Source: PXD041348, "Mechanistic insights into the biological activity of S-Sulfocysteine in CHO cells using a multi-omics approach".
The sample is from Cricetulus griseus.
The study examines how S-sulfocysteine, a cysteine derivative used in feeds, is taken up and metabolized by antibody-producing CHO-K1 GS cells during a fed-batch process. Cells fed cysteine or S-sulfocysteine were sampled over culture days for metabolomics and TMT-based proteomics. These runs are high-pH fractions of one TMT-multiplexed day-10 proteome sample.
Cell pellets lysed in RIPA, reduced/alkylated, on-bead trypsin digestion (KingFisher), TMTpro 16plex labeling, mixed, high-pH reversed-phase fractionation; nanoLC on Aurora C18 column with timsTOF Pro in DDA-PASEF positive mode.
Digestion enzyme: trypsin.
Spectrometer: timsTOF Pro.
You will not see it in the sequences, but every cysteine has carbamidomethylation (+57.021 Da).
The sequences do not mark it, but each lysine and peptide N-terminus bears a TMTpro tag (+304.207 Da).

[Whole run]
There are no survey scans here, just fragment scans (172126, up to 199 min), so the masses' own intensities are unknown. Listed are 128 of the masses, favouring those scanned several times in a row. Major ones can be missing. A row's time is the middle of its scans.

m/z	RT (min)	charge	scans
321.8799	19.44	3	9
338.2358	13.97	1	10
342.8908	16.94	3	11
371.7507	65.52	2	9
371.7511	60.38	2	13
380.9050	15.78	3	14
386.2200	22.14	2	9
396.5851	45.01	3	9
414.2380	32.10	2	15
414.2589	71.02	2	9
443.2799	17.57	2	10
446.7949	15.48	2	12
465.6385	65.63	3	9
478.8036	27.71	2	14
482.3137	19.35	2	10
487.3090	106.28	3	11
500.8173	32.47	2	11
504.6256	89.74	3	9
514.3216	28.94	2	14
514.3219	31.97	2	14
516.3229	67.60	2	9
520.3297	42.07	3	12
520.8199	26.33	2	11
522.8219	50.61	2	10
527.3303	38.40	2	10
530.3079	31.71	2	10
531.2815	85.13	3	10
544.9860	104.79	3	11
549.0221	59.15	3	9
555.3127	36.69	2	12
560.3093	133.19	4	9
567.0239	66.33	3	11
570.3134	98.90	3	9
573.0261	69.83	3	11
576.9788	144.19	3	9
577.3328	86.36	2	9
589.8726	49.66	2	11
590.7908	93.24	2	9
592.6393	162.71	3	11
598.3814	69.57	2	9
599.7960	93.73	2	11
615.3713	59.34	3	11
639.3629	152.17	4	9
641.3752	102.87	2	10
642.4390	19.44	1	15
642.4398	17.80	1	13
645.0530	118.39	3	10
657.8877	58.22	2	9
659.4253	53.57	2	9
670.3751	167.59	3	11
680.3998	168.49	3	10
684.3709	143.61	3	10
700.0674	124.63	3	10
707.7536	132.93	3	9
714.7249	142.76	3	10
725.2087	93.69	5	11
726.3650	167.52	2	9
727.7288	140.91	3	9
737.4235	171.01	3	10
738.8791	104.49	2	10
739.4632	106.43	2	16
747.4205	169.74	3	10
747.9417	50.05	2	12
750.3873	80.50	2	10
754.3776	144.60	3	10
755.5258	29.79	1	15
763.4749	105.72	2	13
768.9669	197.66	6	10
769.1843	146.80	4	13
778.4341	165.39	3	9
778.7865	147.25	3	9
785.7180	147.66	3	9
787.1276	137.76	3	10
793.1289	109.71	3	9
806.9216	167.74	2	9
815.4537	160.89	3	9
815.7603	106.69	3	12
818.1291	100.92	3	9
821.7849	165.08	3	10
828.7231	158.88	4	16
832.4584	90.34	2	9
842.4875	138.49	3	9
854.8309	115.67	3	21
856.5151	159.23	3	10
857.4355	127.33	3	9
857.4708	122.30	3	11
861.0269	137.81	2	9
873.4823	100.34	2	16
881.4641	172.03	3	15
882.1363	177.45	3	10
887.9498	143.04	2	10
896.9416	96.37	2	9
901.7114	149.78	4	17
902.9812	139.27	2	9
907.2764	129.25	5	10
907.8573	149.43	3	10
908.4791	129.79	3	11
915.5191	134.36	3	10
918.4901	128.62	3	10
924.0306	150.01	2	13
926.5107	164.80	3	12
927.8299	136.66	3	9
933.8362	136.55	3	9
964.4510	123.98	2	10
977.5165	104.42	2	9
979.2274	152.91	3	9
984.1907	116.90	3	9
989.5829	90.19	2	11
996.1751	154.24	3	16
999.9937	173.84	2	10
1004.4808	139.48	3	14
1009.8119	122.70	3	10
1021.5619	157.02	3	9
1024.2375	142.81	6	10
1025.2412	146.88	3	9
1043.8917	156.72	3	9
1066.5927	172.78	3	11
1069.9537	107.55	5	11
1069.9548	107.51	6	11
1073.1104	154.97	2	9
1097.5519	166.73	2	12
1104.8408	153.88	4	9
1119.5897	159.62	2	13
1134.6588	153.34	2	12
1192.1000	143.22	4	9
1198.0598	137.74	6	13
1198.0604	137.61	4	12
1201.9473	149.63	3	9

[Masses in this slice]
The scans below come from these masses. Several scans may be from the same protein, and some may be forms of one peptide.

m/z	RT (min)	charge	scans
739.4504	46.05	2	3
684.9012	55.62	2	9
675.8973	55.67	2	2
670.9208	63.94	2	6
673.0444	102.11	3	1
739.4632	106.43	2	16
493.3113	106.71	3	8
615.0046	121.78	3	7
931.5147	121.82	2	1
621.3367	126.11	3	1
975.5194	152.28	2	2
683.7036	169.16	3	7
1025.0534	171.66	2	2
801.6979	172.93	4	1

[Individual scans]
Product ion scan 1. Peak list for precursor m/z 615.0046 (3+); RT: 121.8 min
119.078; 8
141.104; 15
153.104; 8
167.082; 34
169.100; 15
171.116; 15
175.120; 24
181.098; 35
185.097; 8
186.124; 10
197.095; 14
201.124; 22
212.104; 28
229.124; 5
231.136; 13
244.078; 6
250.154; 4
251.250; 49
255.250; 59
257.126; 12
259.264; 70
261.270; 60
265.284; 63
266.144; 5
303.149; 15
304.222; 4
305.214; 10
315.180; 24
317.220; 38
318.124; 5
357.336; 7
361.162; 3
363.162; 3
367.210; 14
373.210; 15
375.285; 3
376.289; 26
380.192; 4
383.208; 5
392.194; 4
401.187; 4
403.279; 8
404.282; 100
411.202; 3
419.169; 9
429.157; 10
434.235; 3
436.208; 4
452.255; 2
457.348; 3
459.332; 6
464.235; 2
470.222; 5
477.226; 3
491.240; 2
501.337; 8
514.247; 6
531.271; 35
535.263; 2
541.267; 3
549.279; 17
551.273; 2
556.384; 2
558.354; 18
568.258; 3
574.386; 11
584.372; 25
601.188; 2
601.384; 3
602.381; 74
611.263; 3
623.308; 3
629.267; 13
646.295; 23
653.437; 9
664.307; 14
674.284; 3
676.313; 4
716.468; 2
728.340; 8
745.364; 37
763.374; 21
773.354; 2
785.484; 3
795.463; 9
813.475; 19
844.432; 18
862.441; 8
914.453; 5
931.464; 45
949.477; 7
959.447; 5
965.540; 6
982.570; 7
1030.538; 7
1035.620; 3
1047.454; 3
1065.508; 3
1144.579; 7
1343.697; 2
Interpreted peaks: none made
Candidates: unassigned

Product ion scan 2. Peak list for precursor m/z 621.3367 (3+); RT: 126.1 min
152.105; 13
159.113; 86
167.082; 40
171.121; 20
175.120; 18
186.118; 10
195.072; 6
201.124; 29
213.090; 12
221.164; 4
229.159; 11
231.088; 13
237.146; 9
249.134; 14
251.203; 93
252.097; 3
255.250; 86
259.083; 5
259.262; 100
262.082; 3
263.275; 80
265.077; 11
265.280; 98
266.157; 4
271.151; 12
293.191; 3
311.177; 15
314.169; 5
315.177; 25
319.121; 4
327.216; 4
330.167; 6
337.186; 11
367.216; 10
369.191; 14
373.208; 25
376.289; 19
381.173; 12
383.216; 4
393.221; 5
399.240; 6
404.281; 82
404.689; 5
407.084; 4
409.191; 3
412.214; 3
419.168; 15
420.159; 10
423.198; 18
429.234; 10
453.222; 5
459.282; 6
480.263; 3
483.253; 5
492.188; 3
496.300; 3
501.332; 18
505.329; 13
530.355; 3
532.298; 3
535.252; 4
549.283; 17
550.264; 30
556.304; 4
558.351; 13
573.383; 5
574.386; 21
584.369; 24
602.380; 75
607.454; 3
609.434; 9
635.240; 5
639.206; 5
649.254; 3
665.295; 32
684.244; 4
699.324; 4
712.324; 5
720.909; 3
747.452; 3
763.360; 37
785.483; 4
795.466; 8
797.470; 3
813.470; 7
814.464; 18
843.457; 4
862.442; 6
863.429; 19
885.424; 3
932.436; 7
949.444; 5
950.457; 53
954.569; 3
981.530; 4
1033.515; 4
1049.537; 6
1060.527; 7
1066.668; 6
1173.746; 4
Interpreted peaks: 175.120 y1+, 376.289 a1+, 404.281 b1+, 419.168 y3-NH3+, 501.332 b2+, 549.283 y4+, 574.386 a3+, 584.369 b3-H2O+, 602.380 b3+, 814.464 b5+, 862.442 y7+, 932.436 y8-NH3+
Candidates:
1. VPTPDVSVVDLTCR: secure

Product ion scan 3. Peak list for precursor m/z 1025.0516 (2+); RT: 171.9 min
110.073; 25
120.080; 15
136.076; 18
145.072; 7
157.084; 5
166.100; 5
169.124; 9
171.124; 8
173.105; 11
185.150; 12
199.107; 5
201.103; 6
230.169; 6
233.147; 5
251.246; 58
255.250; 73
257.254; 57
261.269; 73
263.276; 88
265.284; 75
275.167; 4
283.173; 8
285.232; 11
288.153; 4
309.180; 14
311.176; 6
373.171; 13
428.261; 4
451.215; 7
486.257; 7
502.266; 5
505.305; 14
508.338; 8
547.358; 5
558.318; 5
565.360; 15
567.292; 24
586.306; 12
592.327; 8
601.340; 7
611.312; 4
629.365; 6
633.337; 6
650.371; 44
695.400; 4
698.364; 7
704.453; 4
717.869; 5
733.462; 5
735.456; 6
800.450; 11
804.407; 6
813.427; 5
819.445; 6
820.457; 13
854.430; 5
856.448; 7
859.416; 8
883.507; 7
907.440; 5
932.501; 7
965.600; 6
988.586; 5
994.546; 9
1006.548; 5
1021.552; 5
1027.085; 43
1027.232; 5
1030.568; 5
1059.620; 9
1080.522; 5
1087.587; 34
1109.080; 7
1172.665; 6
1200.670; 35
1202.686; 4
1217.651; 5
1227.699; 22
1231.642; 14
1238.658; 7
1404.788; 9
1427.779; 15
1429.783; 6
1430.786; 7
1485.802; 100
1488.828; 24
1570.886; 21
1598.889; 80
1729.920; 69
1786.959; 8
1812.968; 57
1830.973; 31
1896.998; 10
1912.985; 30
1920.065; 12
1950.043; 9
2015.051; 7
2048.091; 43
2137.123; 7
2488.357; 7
Interpreted peaks: 110.073 imm. H, 120.080 imm. F, 451.215 y4+, 592.327 b8-NH3++, 650.371 b9++, 883.507 b5+, 1030.568 b6+, 1087.587 b7+, 1200.670 b8+, 1485.802 b11+, 1570.886 a12+, 1598.889 b12+, 1729.920 b13+, 1812.968 b14-H2O+, 1830.973 b14+
Candidates:
1. VIHDNFGIVEGLMTTV: secure

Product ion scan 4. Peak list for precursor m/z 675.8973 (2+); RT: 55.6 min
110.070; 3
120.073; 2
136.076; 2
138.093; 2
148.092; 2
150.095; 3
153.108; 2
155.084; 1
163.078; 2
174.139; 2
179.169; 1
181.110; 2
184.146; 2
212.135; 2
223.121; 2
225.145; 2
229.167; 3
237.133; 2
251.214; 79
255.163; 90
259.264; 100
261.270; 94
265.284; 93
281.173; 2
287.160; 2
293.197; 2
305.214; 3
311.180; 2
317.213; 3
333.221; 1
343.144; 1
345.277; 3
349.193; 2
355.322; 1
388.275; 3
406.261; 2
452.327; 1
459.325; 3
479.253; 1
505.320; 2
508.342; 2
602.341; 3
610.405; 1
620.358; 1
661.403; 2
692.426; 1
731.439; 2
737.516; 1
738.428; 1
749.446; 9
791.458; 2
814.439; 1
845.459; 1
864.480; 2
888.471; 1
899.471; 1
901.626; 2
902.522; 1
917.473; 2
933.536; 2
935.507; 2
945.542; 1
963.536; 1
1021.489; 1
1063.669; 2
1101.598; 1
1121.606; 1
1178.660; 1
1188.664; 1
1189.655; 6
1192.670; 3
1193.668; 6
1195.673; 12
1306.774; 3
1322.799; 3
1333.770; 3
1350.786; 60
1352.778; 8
Interpreted peaks: 305.214 cleaved tag, 406.261 b1+, 508.342 y2+, 602.341 b3+, 692.426 y4+, 731.439 y5-H2O+, 749.446 y5+, 945.542 y7+, 1350.786 p+
Candidates:
1. TVD[Dehydrated]GPSGK: outside chance
2. T[Dehydrated]VDGPSGK: outside chance
Localization is not certain.

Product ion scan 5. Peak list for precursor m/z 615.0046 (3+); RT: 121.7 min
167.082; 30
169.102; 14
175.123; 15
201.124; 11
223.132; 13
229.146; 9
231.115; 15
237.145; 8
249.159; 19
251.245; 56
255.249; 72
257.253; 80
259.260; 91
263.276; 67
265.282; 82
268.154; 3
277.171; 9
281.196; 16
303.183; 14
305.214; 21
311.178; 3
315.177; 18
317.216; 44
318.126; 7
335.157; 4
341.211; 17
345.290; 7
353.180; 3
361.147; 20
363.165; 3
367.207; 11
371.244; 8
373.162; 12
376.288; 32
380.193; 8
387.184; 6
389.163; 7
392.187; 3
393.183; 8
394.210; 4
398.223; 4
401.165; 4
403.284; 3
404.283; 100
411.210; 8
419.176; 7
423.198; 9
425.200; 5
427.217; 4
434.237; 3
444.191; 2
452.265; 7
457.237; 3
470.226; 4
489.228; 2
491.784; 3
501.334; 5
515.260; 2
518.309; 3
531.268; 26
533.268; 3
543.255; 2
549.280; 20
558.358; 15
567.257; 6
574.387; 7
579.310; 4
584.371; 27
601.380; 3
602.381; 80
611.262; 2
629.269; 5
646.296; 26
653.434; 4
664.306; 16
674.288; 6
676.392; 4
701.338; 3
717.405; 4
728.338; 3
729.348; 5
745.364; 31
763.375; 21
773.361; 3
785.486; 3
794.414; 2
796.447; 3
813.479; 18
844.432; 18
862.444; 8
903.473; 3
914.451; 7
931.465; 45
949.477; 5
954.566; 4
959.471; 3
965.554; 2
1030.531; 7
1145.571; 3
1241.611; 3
Interpreted peaks: 305.214 cleaved tag, 318.126 y2-NH3+, 376.288 a1+, 404.283 b1+, 501.334 b2+, 531.268 y4-H2O+, 549.280 y4+, 574.387 a3+, 584.371 b3-H2O+, 602.381 b3+, 629.269 y5-NH3+, 646.296 y5+, 728.338 y6-NH3+, 745.364 y6+, 785.486 a5+, 796.447 b5-NH3+, 813.479 b5+, 844.432 y7+, 931.465 y8+, 1030.531 y9+
Candidates:
1. VPTPNVSVVD[Dehydrated]LTCR: uncertain
2. VPTPNVSVVDLT[Dehydrated]CR: outside chance
3. VPTPNVS[Dehydrated]VVDLTCR: outside chance
Localization is not certain.

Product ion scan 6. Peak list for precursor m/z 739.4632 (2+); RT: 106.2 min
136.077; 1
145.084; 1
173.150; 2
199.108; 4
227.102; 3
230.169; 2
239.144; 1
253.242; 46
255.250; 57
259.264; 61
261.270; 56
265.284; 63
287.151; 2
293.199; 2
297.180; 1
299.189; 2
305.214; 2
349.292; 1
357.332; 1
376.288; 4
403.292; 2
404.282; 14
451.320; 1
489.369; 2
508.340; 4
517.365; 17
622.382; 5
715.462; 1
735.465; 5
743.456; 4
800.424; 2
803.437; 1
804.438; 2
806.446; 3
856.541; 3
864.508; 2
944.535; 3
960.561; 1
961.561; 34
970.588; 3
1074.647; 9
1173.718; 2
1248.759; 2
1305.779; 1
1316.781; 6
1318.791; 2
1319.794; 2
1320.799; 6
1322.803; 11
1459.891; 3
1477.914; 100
Interpreted peaks: 305.214 cleaved tag, 376.288 a1+, 404.282 b1+, 451.320 y1+, 489.369 a2+, 508.340 y2+, 517.365 b2+, 622.382 y3+, 715.462 a4+, 735.465 y4+, 743.456 b4+, 856.541 b5+, 864.508 y5+, 944.535 y6-NH3+, 961.561 y6+, 970.588 b6+, 1074.647 y7+, 1477.914 p+
Candidates:
1. VIPELNGK: secure

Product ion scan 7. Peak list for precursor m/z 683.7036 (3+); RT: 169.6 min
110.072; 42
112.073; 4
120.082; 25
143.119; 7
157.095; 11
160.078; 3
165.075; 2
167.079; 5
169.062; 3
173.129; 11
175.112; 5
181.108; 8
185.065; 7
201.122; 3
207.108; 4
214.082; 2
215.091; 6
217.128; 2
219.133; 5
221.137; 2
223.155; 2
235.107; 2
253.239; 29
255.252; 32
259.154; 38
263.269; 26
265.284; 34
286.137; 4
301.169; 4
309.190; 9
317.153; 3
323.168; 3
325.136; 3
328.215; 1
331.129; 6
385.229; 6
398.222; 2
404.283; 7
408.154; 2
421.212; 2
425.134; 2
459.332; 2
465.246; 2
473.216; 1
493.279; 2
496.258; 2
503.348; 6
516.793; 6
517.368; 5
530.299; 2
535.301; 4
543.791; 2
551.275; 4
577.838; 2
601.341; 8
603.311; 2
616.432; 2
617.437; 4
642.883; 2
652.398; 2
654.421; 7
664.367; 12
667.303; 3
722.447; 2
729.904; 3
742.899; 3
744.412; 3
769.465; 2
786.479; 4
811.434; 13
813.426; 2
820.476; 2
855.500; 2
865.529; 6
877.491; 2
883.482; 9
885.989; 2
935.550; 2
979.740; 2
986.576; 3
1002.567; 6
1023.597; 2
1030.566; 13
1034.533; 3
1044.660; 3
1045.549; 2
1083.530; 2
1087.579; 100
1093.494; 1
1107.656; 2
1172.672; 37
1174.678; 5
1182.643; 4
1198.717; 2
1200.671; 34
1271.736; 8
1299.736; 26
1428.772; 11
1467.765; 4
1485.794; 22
Same neutral mass as scan 3, in a different charge state, but 2 min earlier. The peaks in common include scan 3's b6+, b7+, b8+ and b11+.
Interpreted peaks: 110.072 imm. H, 120.082 imm. F, 201.122 y2-H2O+, 219.133 y2+, 286.137 int(VEG), 385.229 b4++, 404.283 b1+, 517.368 b2+, 535.301 b7-H2O++, 603.311 y6-H2O+, 654.421 b3+, 769.465 b4+, 855.500 a5+, 883.482 b5+, 1002.567 a6+, 1030.566 b6+, 1087.579 b7+, 1172.672 a8+, 1182.643 b8-H2O+, 1200.671 b8+, 1271.736 a9+, 1299.736 b9+, 1428.772 b10+, 1467.765 b11-H2O+, 1485.794 b11+
Candidates:
1. VIHDNFGIVEGLMTTV: secure

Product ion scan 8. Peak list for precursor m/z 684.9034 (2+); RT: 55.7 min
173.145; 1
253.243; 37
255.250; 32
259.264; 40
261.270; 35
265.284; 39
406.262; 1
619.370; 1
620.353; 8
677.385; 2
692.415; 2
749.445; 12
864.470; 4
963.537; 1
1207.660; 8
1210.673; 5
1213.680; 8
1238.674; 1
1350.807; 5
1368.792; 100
Interpreted peaks: 406.262 b1+, 620.353 b3+, 692.415 y4+, 749.445 y5+, 864.470 y6+, 963.537 y7+, 1368.792 p+
Candidates:
1. TVDGPSGK: probable

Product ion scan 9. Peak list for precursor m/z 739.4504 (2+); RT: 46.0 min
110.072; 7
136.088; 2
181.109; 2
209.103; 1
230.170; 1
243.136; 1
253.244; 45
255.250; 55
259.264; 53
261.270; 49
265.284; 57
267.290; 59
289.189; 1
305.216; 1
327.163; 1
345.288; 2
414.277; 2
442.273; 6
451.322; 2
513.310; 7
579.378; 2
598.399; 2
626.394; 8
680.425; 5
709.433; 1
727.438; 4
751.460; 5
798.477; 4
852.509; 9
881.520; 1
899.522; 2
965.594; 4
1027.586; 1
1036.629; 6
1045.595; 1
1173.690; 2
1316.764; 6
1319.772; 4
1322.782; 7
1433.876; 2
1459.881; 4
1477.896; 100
Interpreted peaks: 110.072 imm. H, 305.216 cleaved tag, 414.277 a1+, 442.273 b1+, 451.322 y1+, 513.310 b2+, 579.378 y2+, 598.399 a3+, 626.394 b3+, 680.425 y3+, 709.433 b4-H2O+, 727.438 b4+, 751.460 y4+, 798.477 b5+, 852.509 y5+, 881.520 b6-H2O+, 899.522 b6+, 965.594 y6+, 1027.586 b7+, 1036.629 y7+, 1477.896 p+
Candidates:
1. HAITATQK: probable

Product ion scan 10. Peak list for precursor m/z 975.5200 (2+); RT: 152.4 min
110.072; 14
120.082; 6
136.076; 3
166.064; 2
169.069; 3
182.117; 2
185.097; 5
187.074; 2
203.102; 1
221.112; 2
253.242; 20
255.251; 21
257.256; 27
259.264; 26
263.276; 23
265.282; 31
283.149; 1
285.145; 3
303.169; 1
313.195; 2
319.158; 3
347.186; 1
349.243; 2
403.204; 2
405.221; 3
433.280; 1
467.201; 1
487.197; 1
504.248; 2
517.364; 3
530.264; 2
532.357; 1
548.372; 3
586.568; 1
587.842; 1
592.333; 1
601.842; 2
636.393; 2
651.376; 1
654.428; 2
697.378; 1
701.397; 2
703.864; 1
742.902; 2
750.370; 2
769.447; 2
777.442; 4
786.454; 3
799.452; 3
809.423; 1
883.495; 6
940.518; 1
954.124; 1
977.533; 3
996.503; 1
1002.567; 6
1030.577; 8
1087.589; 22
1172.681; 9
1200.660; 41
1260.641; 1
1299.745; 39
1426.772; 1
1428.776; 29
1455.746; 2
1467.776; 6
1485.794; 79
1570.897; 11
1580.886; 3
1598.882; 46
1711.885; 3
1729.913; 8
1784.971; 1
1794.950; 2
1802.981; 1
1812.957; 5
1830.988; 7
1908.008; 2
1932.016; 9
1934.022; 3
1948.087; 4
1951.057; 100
Compared with scan 3, this peptide measures about 99.06 Da lighter. The peaks in common include scan 3's b5+, b6+, b7+, b8+, b11+, b12+, b13+ and b14+.
Interpreted peaks: 110.072 imm. H, 120.082 imm. F, 203.102 y2-H2O+, 221.112 y2+, 504.248 y5-H2O+, 517.364 b2+, 592.333 b8-NH3++, 654.428 b3+, 750.370 y7+, 769.447 b4+, 883.495 b5+, 1002.567 a6+, 1030.577 b6+, 1087.589 b7+, 1200.660 b8+, 1299.745 b9+, 1428.776 b10+, 1467.776 b11-H2O+, 1485.794 b11+, 1570.897 a12+, 1580.886 b12-H2O+, 1598.882 b12+, 1711.885 b13-H2O+, 1729.913 b13+, 1802.981 a14+, 1812.957 b14-H2O+, 1830.988 b14+
Candidates:
1. VIHDNFGIVEGLMTT: secure

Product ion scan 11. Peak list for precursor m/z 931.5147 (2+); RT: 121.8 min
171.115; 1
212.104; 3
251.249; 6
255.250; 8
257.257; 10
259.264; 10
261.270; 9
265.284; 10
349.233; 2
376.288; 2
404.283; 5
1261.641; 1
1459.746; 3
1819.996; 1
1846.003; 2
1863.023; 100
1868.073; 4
Interpreted peaks: 376.288 a1+, 404.283 b1+
Candidates:
1. VPTPDVSVVDLTCR: uncertain

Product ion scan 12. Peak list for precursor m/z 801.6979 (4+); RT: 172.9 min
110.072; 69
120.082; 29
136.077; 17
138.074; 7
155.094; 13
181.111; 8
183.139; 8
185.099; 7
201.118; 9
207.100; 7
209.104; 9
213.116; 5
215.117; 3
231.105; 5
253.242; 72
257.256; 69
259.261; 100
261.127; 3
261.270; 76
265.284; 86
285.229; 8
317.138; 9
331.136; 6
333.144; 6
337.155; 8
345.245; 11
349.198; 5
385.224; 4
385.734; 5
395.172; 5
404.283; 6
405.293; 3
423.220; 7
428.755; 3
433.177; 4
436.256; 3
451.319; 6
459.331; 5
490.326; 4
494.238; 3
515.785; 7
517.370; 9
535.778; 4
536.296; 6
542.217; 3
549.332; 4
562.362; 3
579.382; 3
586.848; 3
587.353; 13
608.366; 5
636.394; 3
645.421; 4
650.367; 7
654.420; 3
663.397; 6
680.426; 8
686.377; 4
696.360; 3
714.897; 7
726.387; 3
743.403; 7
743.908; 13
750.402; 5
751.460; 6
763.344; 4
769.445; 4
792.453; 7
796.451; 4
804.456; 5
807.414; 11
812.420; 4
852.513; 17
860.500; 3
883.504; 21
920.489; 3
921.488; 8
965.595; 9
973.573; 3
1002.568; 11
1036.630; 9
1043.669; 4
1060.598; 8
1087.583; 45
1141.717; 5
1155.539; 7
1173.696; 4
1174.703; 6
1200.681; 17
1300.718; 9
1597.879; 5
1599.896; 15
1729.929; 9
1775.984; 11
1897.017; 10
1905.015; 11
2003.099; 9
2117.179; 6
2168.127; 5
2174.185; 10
Relative to scan 7, the neutral mass is about 1154.67 Da heavier. The peaks in common include that scan's b1+, b2+, b3+, b4++, b7+ and b8+.
Interpreted peaks: 110.072 imm. H, 120.082 imm. F, 385.224 b4++, 404.283 b1+, 451.319 y1+, 515.785 b6++, 517.370 b2+, 535.778 b7-NH3++, 562.362 y2-NH3+, 579.382 y2+, 587.353 y8++, 650.367 b9++, 654.420 b3+, 663.397 y3-NH3+, 680.426 y3+, 714.897 b10++, 743.403 b11++, 751.460 y4+, 769.445 b4+, 852.513 y5+, 883.504 b5+, 965.595 y6+, 1002.568 y16++, 1036.630 y7+, 1087.583 b7+, 1173.696 y8+, 1200.681 b8+, 1729.929 b13+, 1775.984 y14+, 1905.015 y15+, 2117.179 y17+, 2168.127 b17+, 2174.185 y18+
Candidates:
1. VIHDNFGIVEGLMTTVHAITATQK: secure

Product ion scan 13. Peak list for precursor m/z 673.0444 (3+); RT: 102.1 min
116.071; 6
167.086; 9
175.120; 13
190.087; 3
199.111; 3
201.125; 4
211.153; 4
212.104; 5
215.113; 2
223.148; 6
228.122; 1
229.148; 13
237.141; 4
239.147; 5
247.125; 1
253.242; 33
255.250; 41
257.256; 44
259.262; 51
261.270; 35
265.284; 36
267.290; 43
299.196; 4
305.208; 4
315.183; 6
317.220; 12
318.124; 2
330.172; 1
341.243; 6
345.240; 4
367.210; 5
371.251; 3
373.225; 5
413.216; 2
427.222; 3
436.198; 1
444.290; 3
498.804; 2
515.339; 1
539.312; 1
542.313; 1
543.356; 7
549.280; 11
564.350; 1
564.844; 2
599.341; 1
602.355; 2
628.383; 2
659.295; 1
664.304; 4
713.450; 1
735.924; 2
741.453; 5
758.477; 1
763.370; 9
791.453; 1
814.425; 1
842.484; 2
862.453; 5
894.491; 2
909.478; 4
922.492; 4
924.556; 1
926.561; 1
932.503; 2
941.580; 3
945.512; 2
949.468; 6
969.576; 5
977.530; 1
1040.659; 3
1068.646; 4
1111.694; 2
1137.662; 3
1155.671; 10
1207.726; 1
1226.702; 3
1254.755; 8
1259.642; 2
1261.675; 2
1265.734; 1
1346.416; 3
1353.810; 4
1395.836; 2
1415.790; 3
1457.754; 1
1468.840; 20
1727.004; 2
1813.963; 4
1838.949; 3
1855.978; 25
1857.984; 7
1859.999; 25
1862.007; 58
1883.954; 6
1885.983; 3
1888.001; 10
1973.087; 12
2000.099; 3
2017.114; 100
Interpreted peaks: 175.120 y1+, 318.124 y2-NH3+, 436.198 y3+, 543.356 b2-NH3+, 549.280 y4+, 664.304 y5+, 741.453 b4-NH3+, 758.477 b4+, 763.370 y6+, 791.453 b12++, 862.453 y7+, 941.580 a6+, 949.468 y8+, 969.576 b6+, 1068.646 b7+, 1137.662 b8-H2O+, 1155.671 b8+, 1254.755 b9+, 1259.642 y11+, 1353.810 b10+, 1457.754 y13+, 1468.840 b11+, 2017.114 p+
Candidates:
1. RVPTPNVSVVDLTCR: probable

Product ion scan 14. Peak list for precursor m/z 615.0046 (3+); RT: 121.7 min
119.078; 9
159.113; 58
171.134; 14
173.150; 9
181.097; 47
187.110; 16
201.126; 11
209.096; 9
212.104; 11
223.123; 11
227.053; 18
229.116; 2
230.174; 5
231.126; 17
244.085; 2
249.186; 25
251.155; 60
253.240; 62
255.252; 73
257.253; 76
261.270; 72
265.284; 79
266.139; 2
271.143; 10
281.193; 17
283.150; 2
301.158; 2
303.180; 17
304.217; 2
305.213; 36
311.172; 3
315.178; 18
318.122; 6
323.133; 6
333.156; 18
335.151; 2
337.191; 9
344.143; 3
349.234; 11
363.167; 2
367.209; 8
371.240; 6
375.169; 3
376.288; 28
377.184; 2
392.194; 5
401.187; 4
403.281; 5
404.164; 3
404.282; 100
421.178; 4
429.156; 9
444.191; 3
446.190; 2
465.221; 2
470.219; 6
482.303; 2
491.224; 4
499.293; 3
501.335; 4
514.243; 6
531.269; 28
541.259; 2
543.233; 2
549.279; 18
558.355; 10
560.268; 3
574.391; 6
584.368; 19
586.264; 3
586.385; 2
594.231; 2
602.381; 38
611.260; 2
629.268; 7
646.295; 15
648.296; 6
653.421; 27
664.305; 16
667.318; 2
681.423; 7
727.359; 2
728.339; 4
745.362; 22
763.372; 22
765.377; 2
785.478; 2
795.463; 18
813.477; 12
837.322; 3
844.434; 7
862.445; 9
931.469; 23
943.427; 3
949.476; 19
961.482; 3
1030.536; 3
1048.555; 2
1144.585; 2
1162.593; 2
Interpreted peaks: none made
Candidates: not identified

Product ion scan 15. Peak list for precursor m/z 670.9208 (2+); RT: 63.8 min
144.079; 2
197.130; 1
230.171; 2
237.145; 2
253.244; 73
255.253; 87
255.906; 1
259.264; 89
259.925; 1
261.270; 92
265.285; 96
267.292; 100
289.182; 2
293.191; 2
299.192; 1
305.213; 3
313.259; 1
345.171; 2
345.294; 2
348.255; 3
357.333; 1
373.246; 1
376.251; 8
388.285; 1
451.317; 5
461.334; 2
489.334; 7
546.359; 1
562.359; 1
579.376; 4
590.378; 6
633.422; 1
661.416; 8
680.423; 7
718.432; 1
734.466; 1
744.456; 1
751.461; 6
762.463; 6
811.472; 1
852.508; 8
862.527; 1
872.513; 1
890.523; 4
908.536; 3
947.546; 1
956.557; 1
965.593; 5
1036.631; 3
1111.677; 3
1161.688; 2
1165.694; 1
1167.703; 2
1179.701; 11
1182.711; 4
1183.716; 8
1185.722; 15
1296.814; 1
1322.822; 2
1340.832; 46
Relative to scan 9, this peptide measures about 137.06 Da lighter. Recurring here: that scan's y1+, y2+, y3+, y4+, y5+ and y6+. Shifted by that mass: that scan's b2+ to 376.251 (b1+ here), b3+ to 489.334 (b2+ here), b4+ to 590.378 (b3+ here), b5+ to 661.416 (b4+ here), b6+ to 762.463 (b5+ here).
Interpreted peaks: 305.213 cleaved tag, 348.255 a1+, 376.251 b1+, 451.317 y1+, 461.334 a2+, 489.334 b2+, 579.376 y2+, 590.378 b3+, 633.422 a4+, 661.416 b4+, 680.423 y3+, 734.466 a5+, 744.456 b5-H2O+, 751.461 y4+, 762.463 b5+, 852.508 y5+, 862.527 a6+, 872.513 b6-H2O+, 890.523 b6+, 965.593 y6+, 1340.832 p+
Candidates:
1. AITATQK: probable

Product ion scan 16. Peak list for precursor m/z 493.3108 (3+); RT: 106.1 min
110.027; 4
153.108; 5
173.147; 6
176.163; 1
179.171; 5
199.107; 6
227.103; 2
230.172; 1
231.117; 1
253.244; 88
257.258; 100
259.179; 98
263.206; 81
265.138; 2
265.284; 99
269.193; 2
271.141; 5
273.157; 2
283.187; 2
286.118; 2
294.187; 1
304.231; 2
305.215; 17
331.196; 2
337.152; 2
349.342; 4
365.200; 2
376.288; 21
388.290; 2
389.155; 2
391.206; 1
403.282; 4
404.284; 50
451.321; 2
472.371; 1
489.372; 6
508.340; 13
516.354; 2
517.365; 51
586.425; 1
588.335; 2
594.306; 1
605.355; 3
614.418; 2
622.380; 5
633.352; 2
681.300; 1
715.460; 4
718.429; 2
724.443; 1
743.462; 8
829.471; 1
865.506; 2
The same neutral mass as scan 6, in a different charge state and at about the same time. Shared peaks include scan 6's b1+, b2+, b4+, y1+, y2+ and y3+.
Interpreted peaks: 305.215 cleaved tag, 376.288 a1+, 404.284 b1+, 451.321 y1+, 489.372 a2+, 508.340 y2+, 517.365 b2+, 586.425 a3+, 605.355 y3-NH3+, 614.418 b3+, 622.380 y3+, 718.429 y4-NH3+, 743.462 b4+
Candidates:
1. VIPELNGK: secure

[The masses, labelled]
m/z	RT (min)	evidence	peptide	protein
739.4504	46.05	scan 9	HAITATQK	GAPDH
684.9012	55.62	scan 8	TVDGPSGK	GAPDH
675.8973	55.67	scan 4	TVD[Dehydrated]GPSGK (only a guess)	GAPDH, if the peptide is right
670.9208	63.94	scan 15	AITATQK	GAPDH
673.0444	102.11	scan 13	RVPTPNVSVVDLTCR	GAPDH
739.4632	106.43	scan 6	VIPELNGK	GAPDH
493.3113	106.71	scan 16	VIPELNGK	GAPDH
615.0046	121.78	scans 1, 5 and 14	VPTPNVSVVD[Dehydrated]LTCR (site uncertain)	GAPDH
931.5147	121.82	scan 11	VPTPDVSVVDLTCR (uncertain)	GAPDH (or a close relative), if the peptide is right
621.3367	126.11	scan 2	VPTPDVSVVDLTCR	GAPDH (or a close relative)
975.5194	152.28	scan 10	VIHDNFGIVEGLMTT	GAPDH
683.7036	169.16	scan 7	VIHDNFGIVEGLMTTV	GAPDH
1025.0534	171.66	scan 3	VIHDNFGIVEGLMTTV	GAPDH
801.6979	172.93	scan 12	VIHDNFGIVEGLMTTVHAITATQK	GAPDH

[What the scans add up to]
- Scans 2, 3, 5, 6, 7, 8, 9, 10, 12, 13, 15 and 16: 10 peptides of Glyceraldehyde-3-phosphate dehydrogenase (GAPDH, P17244). These scans cover residues 161-192, 218-225 and 232-246 of its 333 residues. 1 of the peptides could also come from a close relative. Scans 4 and 11 may belong here too.